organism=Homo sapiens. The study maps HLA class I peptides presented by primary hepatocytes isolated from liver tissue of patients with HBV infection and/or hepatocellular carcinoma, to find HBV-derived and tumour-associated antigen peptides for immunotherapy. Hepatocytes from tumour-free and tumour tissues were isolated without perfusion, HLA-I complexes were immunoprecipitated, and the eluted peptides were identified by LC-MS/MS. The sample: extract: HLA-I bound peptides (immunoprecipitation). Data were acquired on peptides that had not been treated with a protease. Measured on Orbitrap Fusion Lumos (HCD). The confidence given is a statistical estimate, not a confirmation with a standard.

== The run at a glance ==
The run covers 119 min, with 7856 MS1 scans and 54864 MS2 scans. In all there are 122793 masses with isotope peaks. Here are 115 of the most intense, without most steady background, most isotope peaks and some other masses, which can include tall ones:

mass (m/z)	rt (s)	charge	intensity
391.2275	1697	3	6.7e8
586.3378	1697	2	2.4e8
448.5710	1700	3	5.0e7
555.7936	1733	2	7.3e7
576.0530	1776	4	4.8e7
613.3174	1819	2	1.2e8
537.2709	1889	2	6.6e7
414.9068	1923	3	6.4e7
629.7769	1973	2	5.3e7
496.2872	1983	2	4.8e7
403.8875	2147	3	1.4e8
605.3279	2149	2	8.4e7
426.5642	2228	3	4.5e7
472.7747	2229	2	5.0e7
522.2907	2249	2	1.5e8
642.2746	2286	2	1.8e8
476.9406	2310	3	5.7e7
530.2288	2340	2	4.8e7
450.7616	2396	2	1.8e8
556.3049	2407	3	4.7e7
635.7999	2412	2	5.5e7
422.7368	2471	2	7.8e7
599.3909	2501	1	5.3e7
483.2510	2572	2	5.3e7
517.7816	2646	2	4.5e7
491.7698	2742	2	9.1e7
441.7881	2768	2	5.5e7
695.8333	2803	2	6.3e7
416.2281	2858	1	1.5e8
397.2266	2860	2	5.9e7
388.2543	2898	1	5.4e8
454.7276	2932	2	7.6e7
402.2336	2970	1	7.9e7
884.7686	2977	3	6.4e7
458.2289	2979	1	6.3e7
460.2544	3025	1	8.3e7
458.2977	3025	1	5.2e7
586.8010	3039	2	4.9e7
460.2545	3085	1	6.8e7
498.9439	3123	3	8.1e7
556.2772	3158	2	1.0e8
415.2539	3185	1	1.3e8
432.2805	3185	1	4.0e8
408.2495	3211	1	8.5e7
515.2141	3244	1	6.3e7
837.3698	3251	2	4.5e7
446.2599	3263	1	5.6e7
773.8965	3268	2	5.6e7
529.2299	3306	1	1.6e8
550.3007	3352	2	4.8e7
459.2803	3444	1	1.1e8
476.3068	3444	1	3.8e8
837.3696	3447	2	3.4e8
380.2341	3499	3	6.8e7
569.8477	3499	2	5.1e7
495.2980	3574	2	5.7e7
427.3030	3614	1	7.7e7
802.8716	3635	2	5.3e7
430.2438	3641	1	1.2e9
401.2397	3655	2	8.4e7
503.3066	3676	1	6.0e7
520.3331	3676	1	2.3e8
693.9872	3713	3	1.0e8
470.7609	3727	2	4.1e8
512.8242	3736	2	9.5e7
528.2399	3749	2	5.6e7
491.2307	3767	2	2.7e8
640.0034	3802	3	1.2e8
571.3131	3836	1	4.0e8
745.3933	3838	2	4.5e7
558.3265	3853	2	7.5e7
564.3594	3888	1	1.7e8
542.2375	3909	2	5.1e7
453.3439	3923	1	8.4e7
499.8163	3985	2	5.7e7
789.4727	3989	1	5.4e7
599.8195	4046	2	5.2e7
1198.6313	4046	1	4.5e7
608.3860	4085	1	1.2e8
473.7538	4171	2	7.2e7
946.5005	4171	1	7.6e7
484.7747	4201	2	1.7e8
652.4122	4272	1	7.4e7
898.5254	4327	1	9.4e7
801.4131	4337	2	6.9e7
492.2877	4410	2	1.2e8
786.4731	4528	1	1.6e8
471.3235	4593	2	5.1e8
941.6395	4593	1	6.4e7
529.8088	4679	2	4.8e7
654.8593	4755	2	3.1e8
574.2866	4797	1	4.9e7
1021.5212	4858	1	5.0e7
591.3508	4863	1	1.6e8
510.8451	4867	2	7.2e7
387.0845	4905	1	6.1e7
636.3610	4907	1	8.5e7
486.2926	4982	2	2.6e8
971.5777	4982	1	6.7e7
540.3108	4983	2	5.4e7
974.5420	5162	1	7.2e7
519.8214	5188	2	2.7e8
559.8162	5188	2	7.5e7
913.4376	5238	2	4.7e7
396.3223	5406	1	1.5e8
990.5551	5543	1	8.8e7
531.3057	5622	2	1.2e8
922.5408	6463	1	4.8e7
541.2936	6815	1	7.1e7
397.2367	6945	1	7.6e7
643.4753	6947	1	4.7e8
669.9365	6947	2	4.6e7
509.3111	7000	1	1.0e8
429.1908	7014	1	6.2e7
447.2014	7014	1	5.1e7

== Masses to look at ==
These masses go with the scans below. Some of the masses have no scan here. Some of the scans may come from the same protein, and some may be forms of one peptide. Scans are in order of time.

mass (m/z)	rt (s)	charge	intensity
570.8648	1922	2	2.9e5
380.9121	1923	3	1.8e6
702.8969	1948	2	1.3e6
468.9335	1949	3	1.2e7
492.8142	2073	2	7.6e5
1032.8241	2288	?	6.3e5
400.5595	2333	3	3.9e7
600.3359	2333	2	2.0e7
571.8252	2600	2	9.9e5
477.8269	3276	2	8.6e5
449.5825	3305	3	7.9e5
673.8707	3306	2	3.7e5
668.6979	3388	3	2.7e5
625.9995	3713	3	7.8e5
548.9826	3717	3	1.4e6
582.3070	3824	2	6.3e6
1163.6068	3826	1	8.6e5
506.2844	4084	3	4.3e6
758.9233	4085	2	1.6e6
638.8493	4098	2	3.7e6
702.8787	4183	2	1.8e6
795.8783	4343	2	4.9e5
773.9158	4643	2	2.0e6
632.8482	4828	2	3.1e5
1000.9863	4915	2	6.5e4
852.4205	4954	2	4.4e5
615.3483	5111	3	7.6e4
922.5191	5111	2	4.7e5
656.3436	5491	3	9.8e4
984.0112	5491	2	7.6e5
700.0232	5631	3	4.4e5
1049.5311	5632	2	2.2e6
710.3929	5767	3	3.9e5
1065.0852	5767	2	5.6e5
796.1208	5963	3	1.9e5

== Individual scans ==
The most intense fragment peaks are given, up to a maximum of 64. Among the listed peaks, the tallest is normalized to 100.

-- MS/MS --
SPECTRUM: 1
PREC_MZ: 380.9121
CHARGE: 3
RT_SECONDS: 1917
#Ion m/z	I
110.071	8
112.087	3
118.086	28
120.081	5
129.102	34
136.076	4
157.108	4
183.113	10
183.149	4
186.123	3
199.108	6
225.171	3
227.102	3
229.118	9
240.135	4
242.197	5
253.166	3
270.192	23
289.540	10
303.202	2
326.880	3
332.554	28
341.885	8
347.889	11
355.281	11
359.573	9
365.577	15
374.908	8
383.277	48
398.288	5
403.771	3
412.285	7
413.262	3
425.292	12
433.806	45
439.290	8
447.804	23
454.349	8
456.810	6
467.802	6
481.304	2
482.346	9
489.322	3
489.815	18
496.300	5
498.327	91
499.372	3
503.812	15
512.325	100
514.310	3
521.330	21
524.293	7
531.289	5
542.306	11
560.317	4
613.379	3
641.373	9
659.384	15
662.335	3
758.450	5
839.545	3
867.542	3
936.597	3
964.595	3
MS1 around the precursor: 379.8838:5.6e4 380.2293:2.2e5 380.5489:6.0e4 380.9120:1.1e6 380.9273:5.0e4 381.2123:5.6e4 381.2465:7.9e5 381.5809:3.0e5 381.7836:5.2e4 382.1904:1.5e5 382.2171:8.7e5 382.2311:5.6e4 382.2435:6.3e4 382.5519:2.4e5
Match: RLLVKRGAEV
Probability: 99%
Other candidates: nothing close
From: Carbamoyl-phosphate synthase [ammonia], mitochondrial (CPS1, P31327)
Peaks accounted for: {"112.087": "immonium R-17", "118.086": "y1", "229.118": "y2-18", "242.197": "a2", "253.166": "b2-17", "270.192": "b2", "355.281": "a3", "374.908": "prec-18^3+", "383.277": "b3", "403.771": "b7-17^2+", "412.285": "b7^2+", "413.262": "internal-KRGA", "439.290": "b8-17^2+", "447.804": "b8^2+", "454.349": "a4", "482.346": "b4", "503.812": "b9-17^2+", "512.325": "b9^2+", "531.289": "y5", "641.373": "y6-18", "659.384": "y6", "758.450": "y7"}

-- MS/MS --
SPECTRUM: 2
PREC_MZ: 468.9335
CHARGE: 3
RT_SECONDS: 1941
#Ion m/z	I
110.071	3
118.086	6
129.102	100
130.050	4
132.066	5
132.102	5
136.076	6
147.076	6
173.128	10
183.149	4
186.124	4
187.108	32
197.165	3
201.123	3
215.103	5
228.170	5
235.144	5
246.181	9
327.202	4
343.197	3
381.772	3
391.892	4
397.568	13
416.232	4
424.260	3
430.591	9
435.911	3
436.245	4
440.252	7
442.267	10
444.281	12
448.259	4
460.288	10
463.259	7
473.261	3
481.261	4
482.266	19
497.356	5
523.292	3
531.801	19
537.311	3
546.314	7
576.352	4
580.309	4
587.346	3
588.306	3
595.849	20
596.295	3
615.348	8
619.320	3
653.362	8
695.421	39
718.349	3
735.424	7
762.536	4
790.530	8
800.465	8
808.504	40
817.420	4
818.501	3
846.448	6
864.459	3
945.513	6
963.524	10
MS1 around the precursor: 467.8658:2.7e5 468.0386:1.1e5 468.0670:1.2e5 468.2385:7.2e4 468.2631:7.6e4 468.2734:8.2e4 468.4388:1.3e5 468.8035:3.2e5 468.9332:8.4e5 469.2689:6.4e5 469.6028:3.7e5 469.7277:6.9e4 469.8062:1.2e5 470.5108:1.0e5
Match: DVKVYGKGNPTKV
Probability: 99%
Other candidates: nothing close
From: Carbamoyl-phosphate synthase [ammonia], mitochondrial (CPS1, P31327)
Peaks accounted for: {"118.086": "y1", "136.076": "immonium Y", "187.108": "a2", "215.103": "b2", "228.170": "y2-18", "246.181": "y2", "327.202": "internal-PTK", "343.197": "b3", "397.568": "y11^3+", "424.260": "b4-18", "430.591": "y12^3+", "442.267": "b4", "444.281": "y4", "448.259": "internal-KVYG", "463.259": "prec-17^3+", "473.261": "y9-18^2+", "481.261": "b9^2+", "482.266": "y9^2+", "523.292": "y10-17^2+", "531.801": "y10^2+", "580.309": "b11^2+", "588.306": "b5-17", "595.849": "y11^2+", "615.348": "y6", "800.465": "y8", "945.513": "y9-18", "963.524": "y9"}

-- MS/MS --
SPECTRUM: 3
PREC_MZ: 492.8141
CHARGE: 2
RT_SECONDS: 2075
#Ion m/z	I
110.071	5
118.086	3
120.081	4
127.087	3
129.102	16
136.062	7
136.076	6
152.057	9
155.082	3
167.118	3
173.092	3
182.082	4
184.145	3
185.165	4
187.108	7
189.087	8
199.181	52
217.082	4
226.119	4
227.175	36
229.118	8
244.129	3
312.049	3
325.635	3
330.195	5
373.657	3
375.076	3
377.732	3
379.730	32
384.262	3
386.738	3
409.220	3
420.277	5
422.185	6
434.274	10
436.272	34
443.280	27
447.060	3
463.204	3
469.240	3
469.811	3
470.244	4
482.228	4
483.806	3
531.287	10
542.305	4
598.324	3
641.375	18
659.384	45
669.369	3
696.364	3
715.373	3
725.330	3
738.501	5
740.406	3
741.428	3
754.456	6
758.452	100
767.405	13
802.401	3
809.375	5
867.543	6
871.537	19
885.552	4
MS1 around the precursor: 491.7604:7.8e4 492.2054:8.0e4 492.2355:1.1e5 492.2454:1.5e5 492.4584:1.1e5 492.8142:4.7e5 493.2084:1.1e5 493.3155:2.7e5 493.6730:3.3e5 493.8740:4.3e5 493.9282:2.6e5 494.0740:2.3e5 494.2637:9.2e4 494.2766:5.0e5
Against scan 1, the neutral mass is about 156.10 Da lighter. The peaks in common include scan 1's y1, y5, y6 and y7. Shifted by that mass, divided by the ion's charge: scan 1's b3 to 227.175 (b2 here), b9^2+ to 434.274 (b8^2+ here).
Match: LLVKRGAEV
Probability: 99%
Other candidates: nothing close
From: Carbamoyl-phosphate synthase [ammonia], mitochondrial (CPS1, P31327)
Peaks accounted for: {"118.086": "y1", "199.181": "a2", "227.175": "b2", "229.118": "y2-18", "330.195": "y6^2+", "379.730": "y7^2+", "434.274": "b8^2+", "436.272": "y8^2+", "483.806": "prec-18^2+", "531.287": "y5", "641.375": "y6-18", "659.384": "y6", "738.501": "b7", "741.428": "y7-17", "758.452": "y7", "867.543": "b8", "871.537": "y8"}

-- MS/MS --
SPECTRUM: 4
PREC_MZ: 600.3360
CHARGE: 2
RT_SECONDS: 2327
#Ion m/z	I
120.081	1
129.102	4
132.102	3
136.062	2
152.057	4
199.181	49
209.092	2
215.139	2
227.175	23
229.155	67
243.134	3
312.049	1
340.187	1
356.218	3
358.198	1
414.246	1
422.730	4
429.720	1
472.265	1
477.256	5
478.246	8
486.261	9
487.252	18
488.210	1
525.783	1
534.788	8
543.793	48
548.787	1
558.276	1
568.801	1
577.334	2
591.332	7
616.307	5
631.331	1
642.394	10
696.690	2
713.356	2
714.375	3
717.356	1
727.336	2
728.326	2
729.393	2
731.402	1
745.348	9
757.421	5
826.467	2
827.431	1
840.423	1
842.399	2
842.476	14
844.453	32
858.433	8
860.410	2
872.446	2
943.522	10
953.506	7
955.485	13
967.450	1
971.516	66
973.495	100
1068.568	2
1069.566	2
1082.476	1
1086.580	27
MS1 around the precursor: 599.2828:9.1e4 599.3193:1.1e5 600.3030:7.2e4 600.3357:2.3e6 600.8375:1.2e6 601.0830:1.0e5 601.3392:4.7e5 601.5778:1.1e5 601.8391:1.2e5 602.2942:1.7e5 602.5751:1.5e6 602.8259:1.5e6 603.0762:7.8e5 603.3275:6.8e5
Match: ILESDRKEPL
Probability: 99%
Other candidates: nothing close
From: Carbamoyl-phosphate synthase [ammonia], mitochondrial (CPS1, P31327)
Peaks accounted for: {"132.102": "y1", "199.181": "a2", "215.139": "internal-LE-28", "227.175": "b2", "229.155": "y2", "243.134": "internal-LE", "340.187": "y3-18", "356.218": "b3", "358.198": "y3", "414.246": "internal-RKE", "422.730": "y7^2+", "477.256": "b8-18^2+", "478.246": "y8-18^2+", "486.261": "b8^2+", "487.252": "y8^2+", "488.210": "internal-ESDR", "525.783": "b9-18^2+", "534.788": "b9^2+", "543.793": "y9^2+", "558.276": "b5", "591.332": "prec-18^2+", "642.394": "y5", "714.375": "b6", "757.421": "y6", "827.431": "y7-17", "842.476": "b7", "844.453": "y7", "943.522": "a8", "953.506": "b8-18", "955.485": "y8-18", "971.516": "b8", "973.495": "y8", "1068.568": "b9", "1069.566": "b9 M+1", "1086.580": "y9"}

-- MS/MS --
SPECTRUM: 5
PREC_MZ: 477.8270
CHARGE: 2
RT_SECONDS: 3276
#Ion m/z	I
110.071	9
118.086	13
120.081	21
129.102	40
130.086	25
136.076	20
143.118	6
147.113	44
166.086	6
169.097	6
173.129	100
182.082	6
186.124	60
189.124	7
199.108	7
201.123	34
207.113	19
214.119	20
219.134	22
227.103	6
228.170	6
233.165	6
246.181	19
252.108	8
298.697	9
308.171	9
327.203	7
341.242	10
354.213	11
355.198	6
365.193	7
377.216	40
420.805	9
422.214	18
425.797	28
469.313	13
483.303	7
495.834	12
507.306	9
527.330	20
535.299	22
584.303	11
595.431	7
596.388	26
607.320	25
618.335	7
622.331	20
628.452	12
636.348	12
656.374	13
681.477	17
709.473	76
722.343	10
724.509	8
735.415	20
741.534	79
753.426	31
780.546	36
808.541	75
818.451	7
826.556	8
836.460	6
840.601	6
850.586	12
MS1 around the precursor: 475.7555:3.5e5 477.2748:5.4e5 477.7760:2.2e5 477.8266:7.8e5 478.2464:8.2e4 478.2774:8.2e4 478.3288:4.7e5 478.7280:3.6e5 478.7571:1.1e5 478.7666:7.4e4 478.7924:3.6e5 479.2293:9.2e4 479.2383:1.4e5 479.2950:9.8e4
Match: NVIRLLVK
Probability: 99%
Other candidates: nothing close
From: Carbamoyl-phosphate synthase [ammonia], mitochondrial (CPS1, P31327)
Peaks accounted for: {"129.102": "y1-18", "130.086": "y1-17", "147.113": "y1", "186.124": "a2", "214.119": "b2", "228.170": "y2-18", "246.181": "y2", "298.697": "b5^2+", "327.203": "b3", "420.805": "y7^2+", "469.313": "prec-17^2+", "483.303": "b4", "596.388": "b5", "628.452": "y5", "681.477": "a6", "709.473": "b6", "724.509": "y6-17", "741.534": "y6", "780.546": "a7", "808.541": "b7", "840.601": "y7"}
Probable co-eluting peptide: SLAVHNITV (2+), giving y1 118.086, b2 201.123, y2 219.134, b6 622.331, b7 735.415, y7 753.426, b8 836.460

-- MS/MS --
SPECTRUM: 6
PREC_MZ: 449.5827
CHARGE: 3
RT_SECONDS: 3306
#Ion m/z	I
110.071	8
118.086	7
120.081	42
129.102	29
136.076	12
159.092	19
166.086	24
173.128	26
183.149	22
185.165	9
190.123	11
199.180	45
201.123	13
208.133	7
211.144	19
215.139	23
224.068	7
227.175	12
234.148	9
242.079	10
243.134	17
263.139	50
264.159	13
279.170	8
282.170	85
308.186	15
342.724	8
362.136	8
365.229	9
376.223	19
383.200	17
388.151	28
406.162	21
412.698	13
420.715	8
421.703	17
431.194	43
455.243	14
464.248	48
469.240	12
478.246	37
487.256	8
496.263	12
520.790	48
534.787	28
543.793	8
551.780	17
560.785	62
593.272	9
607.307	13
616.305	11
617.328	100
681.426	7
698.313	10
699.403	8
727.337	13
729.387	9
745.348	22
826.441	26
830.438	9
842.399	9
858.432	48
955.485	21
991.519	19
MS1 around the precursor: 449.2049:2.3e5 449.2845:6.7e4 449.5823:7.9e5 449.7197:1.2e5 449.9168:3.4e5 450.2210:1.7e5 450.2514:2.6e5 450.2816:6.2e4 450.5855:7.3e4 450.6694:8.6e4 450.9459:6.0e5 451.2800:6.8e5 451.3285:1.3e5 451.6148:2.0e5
Compared with scan 4, this peptide measures about 147.07 Da heavier. Shared peaks include that scan's b2 and b9^2+. Shifted by that mass, divided by the ion's charge: that scan's y1 to 279.170 (y2 here), y2 to 376.223 (y3 here), y7 to 991.519 (y8 here), y7^2+ to 496.263 (y8^2+ here), y8^2+ to 560.785 (y9^2+ here).
Match: ILESDRKEPLF
Probability: 99%
Other candidates: nothing close
From: Carbamoyl-phosphate synthase [ammonia], mitochondrial (CPS1, P31327)
Peaks accounted for: {"120.081": "immonium F", "166.086": "y1", "199.180": "a2", "227.175": "b2", "279.170": "y2", "376.223": "y3", "487.256": "y4-18", "496.263": "y8^2+", "534.787": "b9^2+", "551.780": "y9-18^2+", "560.785": "y9^2+", "617.328": "y10^2+", "991.519": "y8"}

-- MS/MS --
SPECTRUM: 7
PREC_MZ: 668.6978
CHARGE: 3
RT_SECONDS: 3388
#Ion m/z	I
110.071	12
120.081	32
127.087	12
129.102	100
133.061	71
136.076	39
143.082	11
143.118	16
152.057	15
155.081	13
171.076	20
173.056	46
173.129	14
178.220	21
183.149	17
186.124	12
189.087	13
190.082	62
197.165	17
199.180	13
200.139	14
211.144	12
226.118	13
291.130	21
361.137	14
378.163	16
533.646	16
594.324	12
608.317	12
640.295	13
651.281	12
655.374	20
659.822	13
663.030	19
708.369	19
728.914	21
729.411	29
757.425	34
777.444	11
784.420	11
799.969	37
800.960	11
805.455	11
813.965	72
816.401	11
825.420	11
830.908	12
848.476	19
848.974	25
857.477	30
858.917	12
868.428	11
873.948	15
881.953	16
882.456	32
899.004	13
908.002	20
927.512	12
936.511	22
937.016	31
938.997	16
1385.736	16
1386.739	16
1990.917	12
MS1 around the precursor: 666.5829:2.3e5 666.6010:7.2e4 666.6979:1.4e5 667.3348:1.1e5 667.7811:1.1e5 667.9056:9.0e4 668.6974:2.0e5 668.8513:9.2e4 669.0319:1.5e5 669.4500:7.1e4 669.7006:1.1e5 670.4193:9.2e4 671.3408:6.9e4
Match: KILESDRKEPLFGISTGN
Probability: 99%
Other candidates: nothing close
From: Carbamoyl-phosphate synthase [ammonia], mitochondrial (CPS1, P31327)
Peaks accounted for: {"120.081": "immonium F", "133.061": "y1", "171.076": "internal-ST-18", "173.056": "y2-17", "183.149": "internal-PL-28", "189.087": "internal-ST", "190.082": "y2", "211.144": "internal-PL", "291.130": "y3", "361.137": "y4-17", "378.163": "y4", "655.374": "b11^2+", "663.030": "prec-17^3+", "708.369": "y13-18^2+", "728.914": "b12^2+", "729.411": "b12^2+ M+1", "757.425": "b13^2+", "805.455": "b14-17^2+", "813.965": "b14^2+", "816.401": "y15-18^2+", "825.420": "y15^2+", "848.476": "b15-18^2+", "848.974": "b15-17^2+", "857.477": "b15^2+", "881.953": "y16^2+", "882.456": "y16^2+ M+1", "899.004": "b16-18^2+", "908.002": "b16^2+", "927.512": "b17-18^2+", "936.511": "b17^2+", "937.016": "b17^2+ M+1"}

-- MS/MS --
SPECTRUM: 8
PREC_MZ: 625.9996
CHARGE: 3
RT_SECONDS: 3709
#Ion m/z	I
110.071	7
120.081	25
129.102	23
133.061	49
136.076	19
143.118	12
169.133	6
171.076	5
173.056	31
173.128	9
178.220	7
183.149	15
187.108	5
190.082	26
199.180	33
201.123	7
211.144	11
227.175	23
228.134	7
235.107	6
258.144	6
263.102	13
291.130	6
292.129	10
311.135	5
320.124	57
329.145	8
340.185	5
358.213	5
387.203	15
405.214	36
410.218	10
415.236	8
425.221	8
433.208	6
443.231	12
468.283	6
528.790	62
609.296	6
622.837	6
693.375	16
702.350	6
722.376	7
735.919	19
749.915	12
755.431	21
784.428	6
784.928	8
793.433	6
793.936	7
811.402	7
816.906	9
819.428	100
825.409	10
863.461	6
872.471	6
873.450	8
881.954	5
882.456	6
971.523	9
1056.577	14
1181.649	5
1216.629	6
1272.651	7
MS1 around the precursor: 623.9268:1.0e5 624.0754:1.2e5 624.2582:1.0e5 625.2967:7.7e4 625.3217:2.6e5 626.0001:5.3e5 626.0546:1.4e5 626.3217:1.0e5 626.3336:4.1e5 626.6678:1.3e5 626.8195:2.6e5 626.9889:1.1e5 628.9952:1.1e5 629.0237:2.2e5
Relative to scan 7, the neutral mass is about 128.09 Da lighter. Shared peaks include that scan's y1, y2, y3, y15^2+ and y16^2+. Moved by the same mass, divided by the ion's charge: scan 7's b13^2+ to 693.375 (b12^2+ here), b14^2+ to 749.915 (b13^2+ here), b15^2+ to 793.433 (b14^2+ here), b17^2+ to 872.471 (b16^2+ here).
Match: ILESDRKEPLFGISTGN
Probability: 99%
Other candidates: nothing close
From: Carbamoyl-phosphate synthase [ammonia], mitochondrial (CPS1, P31327)
Peaks accounted for: {"120.081": "immonium F", "133.061": "y1", "173.056": "y2-17", "190.082": "y2", "199.180": "a2", "227.175": "b2", "258.144": "internal-GIS", "291.130": "y3", "340.185": "internal-EPL", "358.213": "internal-PLF", "405.214": "internal-FGIS", "415.236": "internal-PLFG", "468.283": "internal-KEPL", "693.375": "b12^2+", "749.915": "b13^2+", "784.428": "b14-18^2+", "784.928": "b14-18^2+ M+1", "793.433": "b14^2+", "793.936": "b14^2+ M+1", "825.409": "y15^2+", "863.461": "b16-18^2+", "872.471": "b16^2+", "881.954": "y16^2+", "882.456": "y16^2+ M+1", "971.523": "b8", "1181.649": "b10"}

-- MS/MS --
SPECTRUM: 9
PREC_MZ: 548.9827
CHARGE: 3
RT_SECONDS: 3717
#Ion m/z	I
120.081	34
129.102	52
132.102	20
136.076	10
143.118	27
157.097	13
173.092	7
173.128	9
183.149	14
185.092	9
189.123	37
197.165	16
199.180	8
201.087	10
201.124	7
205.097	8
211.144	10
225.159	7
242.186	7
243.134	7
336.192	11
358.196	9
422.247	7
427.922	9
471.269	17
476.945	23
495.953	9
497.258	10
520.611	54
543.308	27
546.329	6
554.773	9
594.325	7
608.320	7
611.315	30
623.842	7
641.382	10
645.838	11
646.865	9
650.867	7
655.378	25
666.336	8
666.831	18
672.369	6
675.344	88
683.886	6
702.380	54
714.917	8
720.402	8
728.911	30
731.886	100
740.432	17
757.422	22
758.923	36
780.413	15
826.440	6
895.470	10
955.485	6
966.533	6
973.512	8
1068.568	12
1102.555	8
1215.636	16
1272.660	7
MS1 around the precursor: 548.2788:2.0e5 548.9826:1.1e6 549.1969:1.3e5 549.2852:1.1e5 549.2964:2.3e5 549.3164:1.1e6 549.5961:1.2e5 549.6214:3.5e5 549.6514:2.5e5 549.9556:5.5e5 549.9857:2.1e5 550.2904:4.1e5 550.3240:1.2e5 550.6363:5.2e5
Against scan 7, the neutral mass is about 359.15 Da lighter. Shared peaks include scan 7's b11^2+, b12^2+ and b13^2+. Shifted by that mass, divided by the ion's charge: that scan's y15^2+ to 645.838 (y11^2+ here), y16^2+ to 702.380 (y12^2+ here).
Match: KILESDRKEPLFGI
Probability: 99%
Other candidates: nothing close
From: Carbamoyl-phosphate synthase [ammonia], mitochondrial (CPS1, P31327)
Peaks accounted for: {"120.081": "immonium F", "132.102": "y1", "189.123": "y2", "225.159": "b2-17", "242.186": "b2", "336.192": "y3", "543.308": "prec-17^3+", "546.329": "y5", "645.838": "y11^2+", "646.865": "b11-17^2+", "655.378": "b11^2+", "702.380": "y12^2+", "720.402": "b12-17^2+", "728.911": "b12^2+", "757.422": "b13^2+", "758.923": "y13^2+", "1272.660": "y11-18"}

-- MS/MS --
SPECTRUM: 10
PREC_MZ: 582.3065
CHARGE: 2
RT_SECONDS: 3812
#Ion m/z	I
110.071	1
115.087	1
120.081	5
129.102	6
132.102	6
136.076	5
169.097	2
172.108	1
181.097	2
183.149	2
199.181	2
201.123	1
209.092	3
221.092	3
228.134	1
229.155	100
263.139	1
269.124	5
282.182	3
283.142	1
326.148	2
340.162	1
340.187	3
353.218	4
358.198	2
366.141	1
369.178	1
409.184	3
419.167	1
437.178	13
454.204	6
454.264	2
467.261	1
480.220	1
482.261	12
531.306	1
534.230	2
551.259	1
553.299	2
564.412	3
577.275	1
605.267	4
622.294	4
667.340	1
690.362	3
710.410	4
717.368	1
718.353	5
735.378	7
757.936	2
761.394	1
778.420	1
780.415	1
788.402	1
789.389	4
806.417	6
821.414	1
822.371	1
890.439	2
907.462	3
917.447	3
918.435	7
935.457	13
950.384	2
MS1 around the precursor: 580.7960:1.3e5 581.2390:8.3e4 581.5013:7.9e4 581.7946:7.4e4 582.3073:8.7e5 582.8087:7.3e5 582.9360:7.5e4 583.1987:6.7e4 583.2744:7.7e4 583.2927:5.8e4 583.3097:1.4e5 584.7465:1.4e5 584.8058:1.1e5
Match: AGGPGNPALAEPL
Probability: 99%
Other candidates: nothing close
From: Carbamoyl-phosphate synthase [ammonia], mitochondrial (CPS1, P31327)
Peaks accounted for: {"132.102": "y1", "169.097": "internal-PA", "229.155": "y2", "269.124": "internal-PGN", "282.182": "internal-PAL", "283.142": "b4", "326.148": "internal-GPGN", "340.162": "b5", "340.187": "y3-18", "353.218": "internal-PALA", "358.198": "y3", "437.178": "b6-17", "454.204": "b6", "482.261": "internal-PALAE", "534.230": "b7-17", "551.259": "b7", "605.267": "b8-17", "622.294": "b8", "710.410": "y7", "717.368": "b9-18", "718.353": "b9-17", "735.378": "b9", "778.420": "a10", "788.402": "b10-18", "789.389": "b10-17", "806.417": "b10", "907.462": "a11", "917.447": "b11-18", "918.435": "b11-17", "935.457": "b11"}

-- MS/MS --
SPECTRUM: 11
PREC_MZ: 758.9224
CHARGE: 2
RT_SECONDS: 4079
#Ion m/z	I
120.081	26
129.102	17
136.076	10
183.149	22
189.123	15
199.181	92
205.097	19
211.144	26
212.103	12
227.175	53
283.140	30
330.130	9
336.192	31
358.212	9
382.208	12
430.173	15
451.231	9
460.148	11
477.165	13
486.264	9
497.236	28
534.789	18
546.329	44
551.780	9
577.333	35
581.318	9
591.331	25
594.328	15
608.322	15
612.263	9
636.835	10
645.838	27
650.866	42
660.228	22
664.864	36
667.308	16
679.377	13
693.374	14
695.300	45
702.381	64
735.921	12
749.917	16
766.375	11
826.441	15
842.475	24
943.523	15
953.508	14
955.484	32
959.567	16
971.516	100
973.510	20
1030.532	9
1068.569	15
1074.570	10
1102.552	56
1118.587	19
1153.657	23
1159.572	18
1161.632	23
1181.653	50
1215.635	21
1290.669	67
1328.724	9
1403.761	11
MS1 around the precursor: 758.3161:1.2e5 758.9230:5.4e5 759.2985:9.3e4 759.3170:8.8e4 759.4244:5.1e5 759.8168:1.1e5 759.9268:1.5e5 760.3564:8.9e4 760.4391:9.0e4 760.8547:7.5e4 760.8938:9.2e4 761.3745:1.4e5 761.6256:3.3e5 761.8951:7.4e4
Compared with scan 9, the neutral mass is about 128.10 Da lighter. Recurring here: that scan's y2, y3, y5, y11^2+ and y12^2+. Moved by the same mass, divided by the ion's charge: scan 9's b11^2+ to 591.331 (b10^2+ here), b12^2+ to 664.864 (b11^2+ here), b13^2+ to 693.374 (b12^2+ here).
Match: ILESDRKEPLFGI
Probability: 99%
Other candidates: nothing close
From: Carbamoyl-phosphate synthase [ammonia], mitochondrial (CPS1, P31327)
Peaks accounted for: {"120.081": "immonium F", "183.149": "internal-PL-28", "189.123": "y2", "199.181": "a2", "205.097": "internal-FG", "211.144": "internal-PL", "227.175": "b2", "336.192": "y3", "358.212": "internal-PLF", "486.264": "b8^2+", "534.789": "b9^2+", "546.329": "y5", "581.318": "y10^2+", "591.331": "b10^2+", "636.835": "y11-18^2+", "645.838": "y11^2+", "664.864": "b11^2+", "693.374": "b12^2+", "702.381": "y12^2+", "749.917": "prec-18^2+", "842.475": "b7", "943.523": "a8", "953.508": "b8-18", "959.567": "y8", "971.516": "b8", "1068.569": "b9", "1153.657": "a10", "1161.632": "y10", "1181.653": "b10", "1290.669": "y11", "1328.724": "b11", "1403.761": "y12"}

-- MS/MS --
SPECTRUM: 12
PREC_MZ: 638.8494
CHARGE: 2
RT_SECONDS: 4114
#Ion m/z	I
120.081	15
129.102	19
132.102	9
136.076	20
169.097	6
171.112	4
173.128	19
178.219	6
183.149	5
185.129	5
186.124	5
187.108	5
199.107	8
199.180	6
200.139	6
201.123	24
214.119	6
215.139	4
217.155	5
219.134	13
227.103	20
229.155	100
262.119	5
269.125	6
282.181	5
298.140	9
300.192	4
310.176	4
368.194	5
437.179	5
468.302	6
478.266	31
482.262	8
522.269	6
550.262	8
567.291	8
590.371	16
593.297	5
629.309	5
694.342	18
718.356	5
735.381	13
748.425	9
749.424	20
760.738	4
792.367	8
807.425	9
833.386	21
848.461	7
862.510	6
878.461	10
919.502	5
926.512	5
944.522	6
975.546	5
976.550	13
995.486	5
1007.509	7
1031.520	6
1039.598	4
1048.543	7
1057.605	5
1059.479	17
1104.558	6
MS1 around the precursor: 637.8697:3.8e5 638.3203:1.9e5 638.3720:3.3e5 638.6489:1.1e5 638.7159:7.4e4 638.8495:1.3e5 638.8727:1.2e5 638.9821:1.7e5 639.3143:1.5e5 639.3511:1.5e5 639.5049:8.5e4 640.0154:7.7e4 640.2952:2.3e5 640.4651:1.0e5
Relative to scan 10, the neutral mass is about 113.09 Da heavier. The peaks in common include scan 10's y1 and y2. Moved by the same mass: that scan's b6 to 567.291 (b7 here), b8 to 735.381 (b9 here), b9 to 848.461 (b10 here), b10 to 919.502 (b11 here), b11 to 1048.543 (b12 here).
Match: IAGGPGNPALAEPL
Probability: 99%
Other candidates: nothing close
From: Carbamoyl-phosphate synthase [ammonia], mitochondrial (CPS1, P31327)
Peaks accounted for: {"132.102": "y1", "185.129": "b2", "229.155": "y2", "269.125": "internal-PGN", "282.181": "internal-PAL", "298.140": "internal-AEP", "482.262": "internal-PALAE", "550.262": "b7-17", "567.291": "b7", "718.356": "b9-17", "735.381": "b9", "807.425": "y8-17", "848.461": "b10", "919.502": "b11", "1031.520": "b12-17", "1048.543": "b12"}

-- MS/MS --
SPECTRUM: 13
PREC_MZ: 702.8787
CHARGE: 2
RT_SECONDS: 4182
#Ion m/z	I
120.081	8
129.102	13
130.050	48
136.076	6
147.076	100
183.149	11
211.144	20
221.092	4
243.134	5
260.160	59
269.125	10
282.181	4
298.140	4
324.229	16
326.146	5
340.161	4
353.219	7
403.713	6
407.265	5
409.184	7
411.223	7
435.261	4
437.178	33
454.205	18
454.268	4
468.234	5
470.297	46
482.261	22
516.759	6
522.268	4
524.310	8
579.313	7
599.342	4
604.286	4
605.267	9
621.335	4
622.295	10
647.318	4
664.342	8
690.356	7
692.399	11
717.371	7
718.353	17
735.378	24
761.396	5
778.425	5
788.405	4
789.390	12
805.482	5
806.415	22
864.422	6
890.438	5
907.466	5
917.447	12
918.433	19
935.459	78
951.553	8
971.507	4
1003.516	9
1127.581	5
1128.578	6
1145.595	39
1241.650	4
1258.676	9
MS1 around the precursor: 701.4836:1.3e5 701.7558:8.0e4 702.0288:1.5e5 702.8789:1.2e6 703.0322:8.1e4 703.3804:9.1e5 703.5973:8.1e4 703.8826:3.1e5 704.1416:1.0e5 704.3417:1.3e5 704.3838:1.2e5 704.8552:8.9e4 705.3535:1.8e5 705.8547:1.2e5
Against scan 10, this peptide measures about 241.14 Da heavier. Recurring here: scan 10's b5, b6, b8, b9, b10 and b11. Moved by the same mass: scan 10's y2 to 470.297 (y4 here), y3 to 599.342 (y5 here), y7 to 951.553 (y9 here).
Match: AGGPGNPALAEPLIQ
Probability: 99%
Other candidates: nothing close
From: Carbamoyl-phosphate synthase [ammonia], mitochondrial (CPS1, P31327)
Peaks accounted for: {"130.050": "y1-17", "147.076": "y1", "183.149": "internal-PL-28", "211.144": "internal-PL", "243.134": "y2-17", "260.160": "y2", "269.125": "internal-PGN", "282.181": "internal-PAL", "298.140": "internal-AEP", "324.229": "internal-PLI", "326.146": "internal-GPGN", "340.161": "b5", "353.219": "internal-PALA", "411.223": "internal-LAEP", "437.178": "b6-17", "454.205": "b6", "470.297": "y4", "482.261": "internal-PALAE", "579.313": "internal-PALAEP", "599.342": "y5", "604.286": "b8-18", "605.267": "b8-17", "622.295": "b8", "717.371": "b9-18", "718.353": "b9-17", "735.378": "b9", "778.425": "a10", "788.405": "b10-18", "789.390": "b10-17", "806.415": "b10", "907.466": "a11", "917.447": "b11-18", "918.433": "b11-17", "935.459": "b11", "951.553": "y9", "1127.581": "b13-18", "1128.578": "b13-17", "1145.595": "b13", "1241.650": "b14-17", "1258.676": "b14"}

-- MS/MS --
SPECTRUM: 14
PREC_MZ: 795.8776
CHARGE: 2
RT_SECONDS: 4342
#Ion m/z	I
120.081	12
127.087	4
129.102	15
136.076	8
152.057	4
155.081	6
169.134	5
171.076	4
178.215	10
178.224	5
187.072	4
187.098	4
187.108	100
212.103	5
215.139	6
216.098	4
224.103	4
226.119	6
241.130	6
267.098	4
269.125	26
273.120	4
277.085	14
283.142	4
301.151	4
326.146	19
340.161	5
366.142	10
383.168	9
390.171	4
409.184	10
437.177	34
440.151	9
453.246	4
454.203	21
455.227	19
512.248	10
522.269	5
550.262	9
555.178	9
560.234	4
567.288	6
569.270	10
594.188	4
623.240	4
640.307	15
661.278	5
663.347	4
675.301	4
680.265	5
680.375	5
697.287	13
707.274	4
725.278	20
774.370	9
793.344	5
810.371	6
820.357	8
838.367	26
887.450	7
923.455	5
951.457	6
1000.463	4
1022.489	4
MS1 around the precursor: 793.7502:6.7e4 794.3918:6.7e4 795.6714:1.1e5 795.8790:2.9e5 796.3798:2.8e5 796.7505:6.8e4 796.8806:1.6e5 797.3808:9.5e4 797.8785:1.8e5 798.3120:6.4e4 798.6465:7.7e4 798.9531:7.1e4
Match: M[Oxidation]EYDGILIAGGPGNPA
Probability: 99%
Other candidates: nothing close
From: Carbamoyl-phosphate synthase [ammonia], mitochondrial (CPS1, P31327)
Peaks accounted for: {"127.087": "internal-GP-28", "136.076": "immonium Y", "155.081": "internal-GP", "187.108": "y2", "212.103": "internal-NP", "269.125": "internal-PGN", "277.085": "b2", "283.142": "y3-18", "301.151": "y3", "326.146": "internal-GPGN", "340.161": "y4-18", "440.151": "b3", "455.227": "y5", "512.248": "y6", "555.178": "b4", "569.270": "y7", "594.188": "b5-18", "640.307": "y8", "697.287": "a6", "707.274": "b6-18", "725.278": "b6", "774.370": "b7-64", "810.371": "a7", "820.357": "b7-18", "838.367": "b7", "887.450": "b8-64", "923.455": "a8", "951.457": "b8", "1022.489": "b9"}

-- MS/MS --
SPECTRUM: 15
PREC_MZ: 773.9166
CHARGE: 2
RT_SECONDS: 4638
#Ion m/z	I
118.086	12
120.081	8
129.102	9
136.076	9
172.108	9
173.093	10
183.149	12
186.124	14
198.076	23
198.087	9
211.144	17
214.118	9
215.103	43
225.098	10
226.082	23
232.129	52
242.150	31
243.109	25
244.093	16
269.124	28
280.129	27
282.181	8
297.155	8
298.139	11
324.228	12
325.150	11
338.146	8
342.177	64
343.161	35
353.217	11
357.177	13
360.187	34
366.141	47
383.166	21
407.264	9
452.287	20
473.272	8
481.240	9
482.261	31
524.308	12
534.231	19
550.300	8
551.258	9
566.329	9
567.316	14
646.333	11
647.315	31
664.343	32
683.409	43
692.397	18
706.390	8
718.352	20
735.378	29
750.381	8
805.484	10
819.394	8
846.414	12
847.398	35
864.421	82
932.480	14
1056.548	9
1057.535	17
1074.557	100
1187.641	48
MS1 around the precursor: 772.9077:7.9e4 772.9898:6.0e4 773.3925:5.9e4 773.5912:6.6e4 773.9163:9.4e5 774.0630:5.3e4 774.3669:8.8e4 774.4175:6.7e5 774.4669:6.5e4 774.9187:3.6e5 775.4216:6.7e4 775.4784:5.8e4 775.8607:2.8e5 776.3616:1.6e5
Match: GGPGNPALAEPLIQNV
Probability: 99%
Other candidates: nothing close
From: Carbamoyl-phosphate synthase [ammonia], mitochondrial (CPS1, P31327)
Peaks accounted for: {"118.086": "y1", "183.149": "internal-PL-28", "211.144": "internal-PL", "214.118": "y2-18", "215.103": "y2-17", "232.129": "y2", "242.150": "internal-IQ", "243.109": "internal-QN", "269.124": "b4", "280.129": "internal-AEP-18", "282.181": "internal-PAL", "298.139": "internal-AEP", "324.228": "internal-PLI", "342.177": "y3-18", "343.161": "y3-17", "353.217": "internal-PALA", "360.187": "y3", "366.141": "b5-17", "383.166": "b5", "452.287": "internal-PLIQ", "473.272": "y4", "482.261": "internal-PALAE", "534.231": "b7-17", "550.300": "internal-PGNPAL", "551.258": "b7", "566.329": "internal-PLIQN", "646.333": "b8-18", "647.315": "b8-17", "664.343": "b8", "683.409": "y6", "718.352": "b9-17", "735.378": "b9", "846.414": "b10-18", "847.398": "b10-17", "864.421": "b10", "1056.548": "b12-18", "1057.535": "b12-17", "1074.557": "b12", "1187.641": "b13"}

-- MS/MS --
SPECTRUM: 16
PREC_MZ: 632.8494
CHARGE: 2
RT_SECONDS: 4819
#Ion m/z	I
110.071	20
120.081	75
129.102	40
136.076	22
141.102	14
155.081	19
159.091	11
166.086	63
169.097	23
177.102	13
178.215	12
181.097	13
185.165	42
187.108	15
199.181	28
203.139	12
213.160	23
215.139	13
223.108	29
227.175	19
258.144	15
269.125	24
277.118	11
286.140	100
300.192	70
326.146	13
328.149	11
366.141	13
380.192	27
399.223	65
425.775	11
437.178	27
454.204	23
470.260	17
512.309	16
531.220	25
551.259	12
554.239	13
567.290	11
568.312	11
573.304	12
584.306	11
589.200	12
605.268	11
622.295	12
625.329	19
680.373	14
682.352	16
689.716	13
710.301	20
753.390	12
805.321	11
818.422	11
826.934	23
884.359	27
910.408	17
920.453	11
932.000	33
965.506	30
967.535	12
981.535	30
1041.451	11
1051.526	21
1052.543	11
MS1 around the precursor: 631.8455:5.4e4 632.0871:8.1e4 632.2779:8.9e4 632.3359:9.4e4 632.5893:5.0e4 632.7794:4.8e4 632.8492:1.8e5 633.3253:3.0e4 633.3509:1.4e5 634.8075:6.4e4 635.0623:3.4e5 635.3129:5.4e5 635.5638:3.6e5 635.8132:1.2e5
Match: DGILIAGGPGNPAL
Probability: 99%
Other candidates: nothing close
From: Carbamoyl-phosphate synthase [ammonia], mitochondrial (CPS1, P31327)
Peaks accounted for: {"203.139": "y2", "258.144": "a3", "269.125": "internal-PGN", "286.140": "b3", "300.192": "y3", "326.146": "internal-GPGN", "399.223": "b4", "512.309": "b5", "568.312": "y6", "625.329": "y7", "682.352": "y8", "753.390": "y9", "965.506": "b11"}

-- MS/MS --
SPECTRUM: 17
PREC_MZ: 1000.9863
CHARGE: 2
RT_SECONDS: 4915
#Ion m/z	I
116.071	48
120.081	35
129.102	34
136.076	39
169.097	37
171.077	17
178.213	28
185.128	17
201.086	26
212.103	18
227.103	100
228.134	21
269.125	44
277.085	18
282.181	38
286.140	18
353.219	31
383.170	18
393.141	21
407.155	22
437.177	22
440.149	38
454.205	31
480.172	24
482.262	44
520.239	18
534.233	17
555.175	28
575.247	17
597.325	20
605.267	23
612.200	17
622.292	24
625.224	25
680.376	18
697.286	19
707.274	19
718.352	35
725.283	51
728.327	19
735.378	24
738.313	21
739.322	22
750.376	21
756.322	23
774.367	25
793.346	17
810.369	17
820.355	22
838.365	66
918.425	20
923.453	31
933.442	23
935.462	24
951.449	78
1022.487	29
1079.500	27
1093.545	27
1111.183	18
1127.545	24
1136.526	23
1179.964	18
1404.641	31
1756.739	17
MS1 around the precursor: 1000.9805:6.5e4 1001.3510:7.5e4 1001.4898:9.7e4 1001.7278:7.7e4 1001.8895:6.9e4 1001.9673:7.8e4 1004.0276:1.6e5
Against scan 14, the neutral mass is about 410.22 Da heavier. Shared peaks include that scan's b2, b3, b4, b6, b7, b8 and b9. Moved by the same mass: scan 14's y2 to 597.325 (y6 here).
Match: M[Oxidation]EYDGILIAGGPGNPALAEP
Probability: 99%
Other candidates: nothing close
From: Carbamoyl-phosphate synthase [ammonia], mitochondrial (CPS1, P31327)
Peaks accounted for: {"116.071": "y1", "136.076": "immonium Y", "169.097": "internal-PA", "185.128": "internal-IA", "201.086": "internal-AE", "212.103": "internal-NP", "227.103": "y2-18", "269.125": "internal-PGN", "277.085": "b2", "282.181": "internal-PAL", "286.140": "internal-DGI", "353.219": "internal-PALA", "440.149": "b3", "482.262": "y5-18", "555.175": "b4", "597.325": "y6", "612.200": "b5", "697.286": "a6", "707.274": "b6-18", "725.283": "b6", "750.376": "y8-18", "774.367": "b7-64", "810.369": "a7", "820.355": "b7-18", "838.365": "b7", "923.453": "a8", "933.442": "b8-18", "951.449": "b8", "1022.487": "b9", "1079.500": "b10", "1136.526": "b11", "1404.641": "b14"}

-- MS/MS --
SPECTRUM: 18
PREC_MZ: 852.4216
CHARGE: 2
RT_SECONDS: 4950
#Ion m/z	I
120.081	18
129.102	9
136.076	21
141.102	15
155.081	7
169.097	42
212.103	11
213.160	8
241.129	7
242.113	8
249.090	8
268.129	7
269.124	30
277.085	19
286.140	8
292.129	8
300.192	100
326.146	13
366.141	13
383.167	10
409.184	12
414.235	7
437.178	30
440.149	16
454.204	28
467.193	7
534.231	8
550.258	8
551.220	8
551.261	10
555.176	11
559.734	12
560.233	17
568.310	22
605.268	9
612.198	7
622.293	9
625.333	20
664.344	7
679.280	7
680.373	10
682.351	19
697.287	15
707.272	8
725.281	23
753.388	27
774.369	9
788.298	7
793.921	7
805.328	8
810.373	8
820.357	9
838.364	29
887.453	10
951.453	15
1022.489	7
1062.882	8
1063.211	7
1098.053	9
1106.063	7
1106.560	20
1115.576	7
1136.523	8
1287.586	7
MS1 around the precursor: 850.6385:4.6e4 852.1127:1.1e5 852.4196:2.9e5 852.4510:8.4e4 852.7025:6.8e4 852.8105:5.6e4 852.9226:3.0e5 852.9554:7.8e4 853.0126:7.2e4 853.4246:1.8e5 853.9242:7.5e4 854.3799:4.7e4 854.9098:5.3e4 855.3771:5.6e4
Compared with scan 14, this peptide measures about 113.09 Da heavier. Shared peaks include scan 14's b2, b3, b4, b6, b7, b8 and b9. Moved by the same mass: that scan's y2 to 300.192 (y3 here), y3 to 414.235 (y4 here), y5 to 568.310 (y6 here), y6 to 625.333 (y7 here), y7 to 682.351 (y8 here).
Match: M[Oxidation]EYDGILIAGGPGNPAL
Probability: 99%
Other candidates: nothing close
From: Carbamoyl-phosphate synthase [ammonia], mitochondrial (CPS1, P31327)
Peaks accounted for: {"136.076": "immonium Y", "141.102": "internal-PA-28", "155.081": "internal-GP", "169.097": "internal-PA", "212.103": "internal-NP", "249.090": "a2", "269.124": "internal-PGN", "277.085": "b2", "286.140": "internal-DGI", "300.192": "y3", "326.146": "internal-GPGN", "414.235": "y4", "440.149": "b3", "555.176": "b4", "568.310": "y6", "612.198": "b5", "625.333": "y7", "682.351": "y8", "697.287": "a6", "707.272": "b6-18", "725.281": "b6", "753.388": "y9", "774.369": "b7-64", "810.373": "a7", "820.357": "b7-18", "838.364": "b7", "887.453": "b8-64", "951.453": "b8", "1022.489": "b9", "1136.523": "b11"}

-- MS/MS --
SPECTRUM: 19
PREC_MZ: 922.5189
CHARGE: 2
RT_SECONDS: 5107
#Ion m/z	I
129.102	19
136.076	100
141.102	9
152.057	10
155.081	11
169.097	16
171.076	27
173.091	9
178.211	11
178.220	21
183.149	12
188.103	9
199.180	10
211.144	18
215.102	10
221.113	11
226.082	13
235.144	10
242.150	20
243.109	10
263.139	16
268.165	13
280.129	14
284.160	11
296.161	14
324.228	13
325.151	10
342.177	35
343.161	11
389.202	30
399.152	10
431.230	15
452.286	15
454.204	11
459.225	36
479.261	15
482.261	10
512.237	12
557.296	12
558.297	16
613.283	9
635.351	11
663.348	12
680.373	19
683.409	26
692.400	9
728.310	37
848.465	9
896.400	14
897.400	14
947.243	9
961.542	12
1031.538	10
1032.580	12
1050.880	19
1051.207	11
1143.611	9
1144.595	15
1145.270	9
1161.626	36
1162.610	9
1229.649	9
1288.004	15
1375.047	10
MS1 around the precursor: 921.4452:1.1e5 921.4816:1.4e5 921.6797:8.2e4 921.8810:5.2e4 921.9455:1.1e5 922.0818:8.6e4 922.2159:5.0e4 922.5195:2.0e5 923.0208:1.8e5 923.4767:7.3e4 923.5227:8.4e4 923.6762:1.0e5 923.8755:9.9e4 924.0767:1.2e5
Relative to scan 15, this peptide measures about 297.20 Da heavier. Recurring here: that scan's y6. Moved by the same mass: scan 15's b5 to 680.373 (b8 here), b7 to 848.465 (b10 here), b8 to 961.542 (b11 here), b9 to 1032.580 (b12 here), b10 to 1161.626 (b13 here).
Match: LIAGGPGNPALAEPLIQNV
Probability: 90%
Other candidates: nothing close
From: Carbamoyl-phosphate synthase [ammonia], mitochondrial (CPS1, P31327)
Peaks accounted for: {"199.180": "a2", "215.102": "y2-17", "342.177": "y3-18", "343.161": "y3-17", "663.348": "b8-17", "680.373": "b8", "683.409": "y6", "848.465": "b10", "961.542": "b11", "1032.580": "b12", "1143.611": "b13-18", "1144.595": "b13-17", "1161.626": "b13"}

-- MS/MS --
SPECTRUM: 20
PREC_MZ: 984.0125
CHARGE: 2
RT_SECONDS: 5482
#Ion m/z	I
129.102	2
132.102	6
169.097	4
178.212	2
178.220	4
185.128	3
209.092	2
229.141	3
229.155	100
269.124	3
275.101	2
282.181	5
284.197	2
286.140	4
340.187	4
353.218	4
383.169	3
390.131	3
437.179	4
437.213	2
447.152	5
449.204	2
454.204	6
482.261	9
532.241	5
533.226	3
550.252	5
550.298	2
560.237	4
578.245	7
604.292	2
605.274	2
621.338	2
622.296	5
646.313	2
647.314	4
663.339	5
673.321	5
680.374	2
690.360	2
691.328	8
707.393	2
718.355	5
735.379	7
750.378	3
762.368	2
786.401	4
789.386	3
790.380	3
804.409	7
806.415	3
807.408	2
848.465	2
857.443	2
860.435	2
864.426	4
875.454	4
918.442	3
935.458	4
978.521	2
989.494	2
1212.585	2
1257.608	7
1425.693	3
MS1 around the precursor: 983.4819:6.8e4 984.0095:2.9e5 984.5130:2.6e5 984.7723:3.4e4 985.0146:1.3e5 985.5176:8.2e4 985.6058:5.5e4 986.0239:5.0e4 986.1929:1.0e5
Compared with scan 12, the neutral mass is about 690.33 Da heavier. The peaks in common include that scan's y1 and y2. Moved by the same mass: that scan's b2 to 875.454 (b8 here), b7 to 1257.608 (b13 here), b9 to 1425.693 (b15 here).
Match: EYDGILIAGGPGNPALAEPL
Probability: 90%
Other candidates: nothing close
From: Carbamoyl-phosphate synthase [ammonia], mitochondrial (CPS1, P31327)
Peaks accounted for: {"132.102": "y1", "169.097": "internal-PA", "185.128": "internal-IA", "229.155": "y2", "269.124": "internal-PGN", "275.101": "b2-18", "282.181": "internal-PAL", "284.197": "internal-GIL", "286.140": "internal-DGI", "340.187": "y3-18", "353.218": "internal-PALA", "390.131": "b3-18", "437.213": "internal-PGNPA", "447.152": "b4-18", "449.204": "internal-YDGI", "482.261": "internal-PALAE", "550.252": "a5", "550.298": "internal-PGNPAL", "560.237": "b5-18", "578.245": "b5", "673.321": "b6-18", "691.328": "b6", "786.401": "b7-18", "804.409": "b7", "857.443": "b8-18", "875.454": "b8", "978.521": "y10", "989.494": "b10", "1257.608": "b13", "1425.693": "b15"}

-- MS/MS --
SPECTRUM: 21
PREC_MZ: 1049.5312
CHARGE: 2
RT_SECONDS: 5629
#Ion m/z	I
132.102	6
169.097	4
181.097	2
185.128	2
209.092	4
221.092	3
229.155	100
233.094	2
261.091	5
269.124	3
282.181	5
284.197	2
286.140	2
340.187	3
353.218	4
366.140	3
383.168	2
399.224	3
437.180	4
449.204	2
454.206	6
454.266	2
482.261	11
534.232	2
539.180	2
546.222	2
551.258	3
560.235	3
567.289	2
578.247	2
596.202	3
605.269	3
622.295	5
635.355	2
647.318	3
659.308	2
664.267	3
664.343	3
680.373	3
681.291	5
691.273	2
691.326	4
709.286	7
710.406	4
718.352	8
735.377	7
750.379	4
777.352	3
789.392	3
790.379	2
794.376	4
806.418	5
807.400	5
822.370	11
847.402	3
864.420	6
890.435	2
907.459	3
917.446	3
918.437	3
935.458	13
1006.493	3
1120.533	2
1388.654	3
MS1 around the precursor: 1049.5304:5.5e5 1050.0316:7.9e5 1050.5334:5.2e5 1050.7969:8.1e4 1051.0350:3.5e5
Against scan 20, the neutral mass is about 131.04 Da heavier. Recurring here: that scan's y1 and y2. Moved by the same mass: that scan's b5 to 709.286 (b6 here), b6 to 822.370 (b7 here), b7 to 935.458 (b8 here), b8 to 1006.493 (b9 here), b10 to 1120.533 (b11 here).
Match: MEYDGILIAGGPGNPALAEPL
Probability: 99%
Other candidates: nothing close
From: Carbamoyl-phosphate synthase [ammonia], mitochondrial (CPS1, P31327)
Peaks accounted for: {"132.102": "y1", "169.097": "internal-PA", "185.128": "internal-IA", "229.155": "y2", "233.094": "a2", "261.091": "b2", "269.124": "internal-PGN", "282.181": "internal-PAL", "284.197": "internal-GIL", "286.140": "internal-DGI", "340.187": "y3-18", "353.218": "internal-PALA", "399.224": "internal-DGIL", "449.204": "internal-YDGI", "482.261": "internal-PALAE", "539.180": "b4", "596.202": "b5", "681.291": "a6", "691.273": "b6-18", "709.286": "b6", "710.406": "y7", "794.376": "a7", "822.370": "b7", "907.459": "a8", "917.446": "b8-18", "935.458": "b8", "1006.493": "b9", "1120.533": "b11", "1388.654": "b14"}

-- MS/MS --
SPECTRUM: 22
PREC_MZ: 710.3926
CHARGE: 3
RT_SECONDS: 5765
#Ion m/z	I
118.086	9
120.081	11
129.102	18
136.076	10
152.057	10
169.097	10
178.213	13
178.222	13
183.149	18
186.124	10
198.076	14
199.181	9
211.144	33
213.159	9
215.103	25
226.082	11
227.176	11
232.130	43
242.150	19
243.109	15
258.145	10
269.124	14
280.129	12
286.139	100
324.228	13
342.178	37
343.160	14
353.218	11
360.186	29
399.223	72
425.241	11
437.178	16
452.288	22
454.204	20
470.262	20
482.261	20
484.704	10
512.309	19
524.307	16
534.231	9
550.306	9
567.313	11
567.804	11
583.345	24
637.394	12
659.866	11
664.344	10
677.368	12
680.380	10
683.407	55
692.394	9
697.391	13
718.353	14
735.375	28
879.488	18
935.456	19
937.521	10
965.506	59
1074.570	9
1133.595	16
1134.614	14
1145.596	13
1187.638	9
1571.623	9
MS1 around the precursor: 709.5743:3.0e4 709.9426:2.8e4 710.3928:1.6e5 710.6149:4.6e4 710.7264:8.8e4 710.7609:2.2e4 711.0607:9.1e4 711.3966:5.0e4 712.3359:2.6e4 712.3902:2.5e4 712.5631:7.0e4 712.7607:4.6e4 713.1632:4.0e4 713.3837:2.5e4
Compared with scan 19, the neutral mass is about 285.13 Da heavier. Recurring here: that scan's y6. Shifted by that mass: scan 19's b8 to 965.506 (b11 here), b10 to 1133.595 (b13 here).
Match: DGILIAGGPGNPALAEPLIQNV
Probability: 99%
Other candidates: nothing close
From: Carbamoyl-phosphate synthase [ammonia], mitochondrial (CPS1, P31327)
Peaks accounted for: {"118.086": "y1", "169.097": "internal-PA", "183.149": "internal-PL-28", "199.181": "internal-IL-28", "211.144": "internal-PL", "215.103": "y2-17", "227.176": "internal-IL", "232.130": "y2", "242.150": "internal-IQ", "243.109": "internal-QN", "258.145": "a3", "269.124": "internal-PGN", "286.139": "b3", "324.228": "internal-PLI", "342.178": "y3-18", "343.160": "y3-17", "353.218": "internal-PALA", "360.186": "y3", "399.223": "b4", "452.288": "internal-PLIQ", "482.261": "internal-PALAE", "512.309": "b5", "583.345": "b6", "683.407": "y6", "697.391": "b8", "965.506": "b11", "1133.595": "b13"}

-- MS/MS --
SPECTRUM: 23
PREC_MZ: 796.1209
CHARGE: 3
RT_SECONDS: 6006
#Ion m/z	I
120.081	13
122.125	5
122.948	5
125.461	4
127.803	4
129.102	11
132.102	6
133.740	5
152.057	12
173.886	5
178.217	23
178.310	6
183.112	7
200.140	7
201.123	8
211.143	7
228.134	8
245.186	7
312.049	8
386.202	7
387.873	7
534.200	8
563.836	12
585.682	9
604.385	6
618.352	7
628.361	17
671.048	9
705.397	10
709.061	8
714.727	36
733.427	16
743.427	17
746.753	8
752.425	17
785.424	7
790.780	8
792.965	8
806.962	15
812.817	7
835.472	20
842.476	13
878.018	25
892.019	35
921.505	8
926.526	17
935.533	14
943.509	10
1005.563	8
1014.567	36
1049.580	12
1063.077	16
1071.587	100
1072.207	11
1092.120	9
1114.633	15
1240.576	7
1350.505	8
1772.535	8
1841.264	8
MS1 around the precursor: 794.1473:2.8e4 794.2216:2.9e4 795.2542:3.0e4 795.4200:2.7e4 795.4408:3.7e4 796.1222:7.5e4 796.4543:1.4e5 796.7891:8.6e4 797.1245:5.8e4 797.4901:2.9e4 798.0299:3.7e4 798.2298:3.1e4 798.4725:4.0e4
Match: RKILESDRKEPLFGISTGNLI
Probability: 99%
Other candidates: nothing close
From: Carbamoyl-phosphate synthase [ammonia], mitochondrial (CPS1, P31327)
Peaks accounted for: {"120.081": "immonium F", "132.102": "y1", "183.112": "internal-IS-18", "200.140": "internal-NL-28", "201.123": "internal-IS", "211.143": "internal-PL", "228.134": "internal-NL", "245.186": "y2", "386.202": "internal-TGNL", "563.836": "b9^2+", "628.361": "b10^2+", "733.427": "b12^2+", "806.962": "b13^2+", "835.472": "b14^2+", "842.476": "b7", "892.019": "b15^2+", "921.505": "y9", "926.526": "b16-18^2+", "935.533": "b16^2+", "1005.563": "b18-18^2+", "1014.567": "b18^2+", "1063.077": "b19-17^2+", "1071.587": "b19^2+"}

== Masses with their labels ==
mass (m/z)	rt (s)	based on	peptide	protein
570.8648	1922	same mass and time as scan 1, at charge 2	RLLVKRGAEV	CPS1
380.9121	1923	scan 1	RLLVKRGAEV	CPS1
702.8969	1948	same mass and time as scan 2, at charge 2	DVKVYGKGNPTKV	CPS1
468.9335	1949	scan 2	DVKVYGKGNPTKV	CPS1
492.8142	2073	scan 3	LLVKRGAEV	CPS1
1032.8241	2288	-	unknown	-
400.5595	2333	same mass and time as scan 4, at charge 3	ILESDRKEPL	CPS1
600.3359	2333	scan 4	ILESDRKEPL	CPS1
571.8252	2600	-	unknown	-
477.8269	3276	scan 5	NVIRLLVK	CPS1
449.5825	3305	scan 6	ILESDRKEPLF	CPS1
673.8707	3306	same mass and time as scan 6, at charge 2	ILESDRKEPLF	CPS1
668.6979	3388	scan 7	KILESDRKEPLFGISTGN	CPS1
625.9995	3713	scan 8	ILESDRKEPLFGISTGN	CPS1
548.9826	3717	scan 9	KILESDRKEPLFGI	CPS1
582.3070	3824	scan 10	AGGPGNPALAEPL	CPS1
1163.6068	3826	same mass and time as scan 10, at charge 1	AGGPGNPALAEPL	CPS1
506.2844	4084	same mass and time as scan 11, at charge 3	ILESDRKEPLFGI	CPS1
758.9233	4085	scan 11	ILESDRKEPLFGI	CPS1
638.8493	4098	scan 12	IAGGPGNPALAEPL	CPS1
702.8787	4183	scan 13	AGGPGNPALAEPLIQ	CPS1
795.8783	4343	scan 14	M[Oxidation]EYDGILIAGGPGNPA	CPS1
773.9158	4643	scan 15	GGPGNPALAEPLIQNV	CPS1
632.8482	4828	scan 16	DGILIAGGPGNPAL	CPS1
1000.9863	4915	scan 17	M[Oxidation]EYDGILIAGGPGNPALAEP	CPS1
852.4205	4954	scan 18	M[Oxidation]EYDGILIAGGPGNPAL	CPS1
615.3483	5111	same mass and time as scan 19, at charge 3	LIAGGPGNPALAEPLIQNV	CPS1
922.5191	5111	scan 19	LIAGGPGNPALAEPLIQNV	CPS1
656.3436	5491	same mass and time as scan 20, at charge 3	EYDGILIAGGPGNPALAEPL	CPS1
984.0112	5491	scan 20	EYDGILIAGGPGNPALAEPL	CPS1
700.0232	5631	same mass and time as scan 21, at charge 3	MEYDGILIAGGPGNPALAEPL	CPS1
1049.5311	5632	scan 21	MEYDGILIAGGPGNPALAEPL	CPS1
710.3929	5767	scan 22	DGILIAGGPGNPALAEPLIQNV	CPS1
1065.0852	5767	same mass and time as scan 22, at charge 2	DGILIAGGPGNPALAEPLIQNV	CPS1
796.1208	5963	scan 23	RKILESDRKEPLFGISTGNLI	CPS1

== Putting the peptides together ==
- Scans 1, 2, 3, 4, 5, 6, 7, 8, 9, 10, 11, 12, 13, 14, 15, 16, 17, 18, 19, 20, 21, 22 and 23: 23 peptides of Carbamoyl-phosphate synthase [ammonia], mitochondrial (CPS1, P31327). These scans cover residues 208-220, 230-242 and 254-299 of its 1500 residues.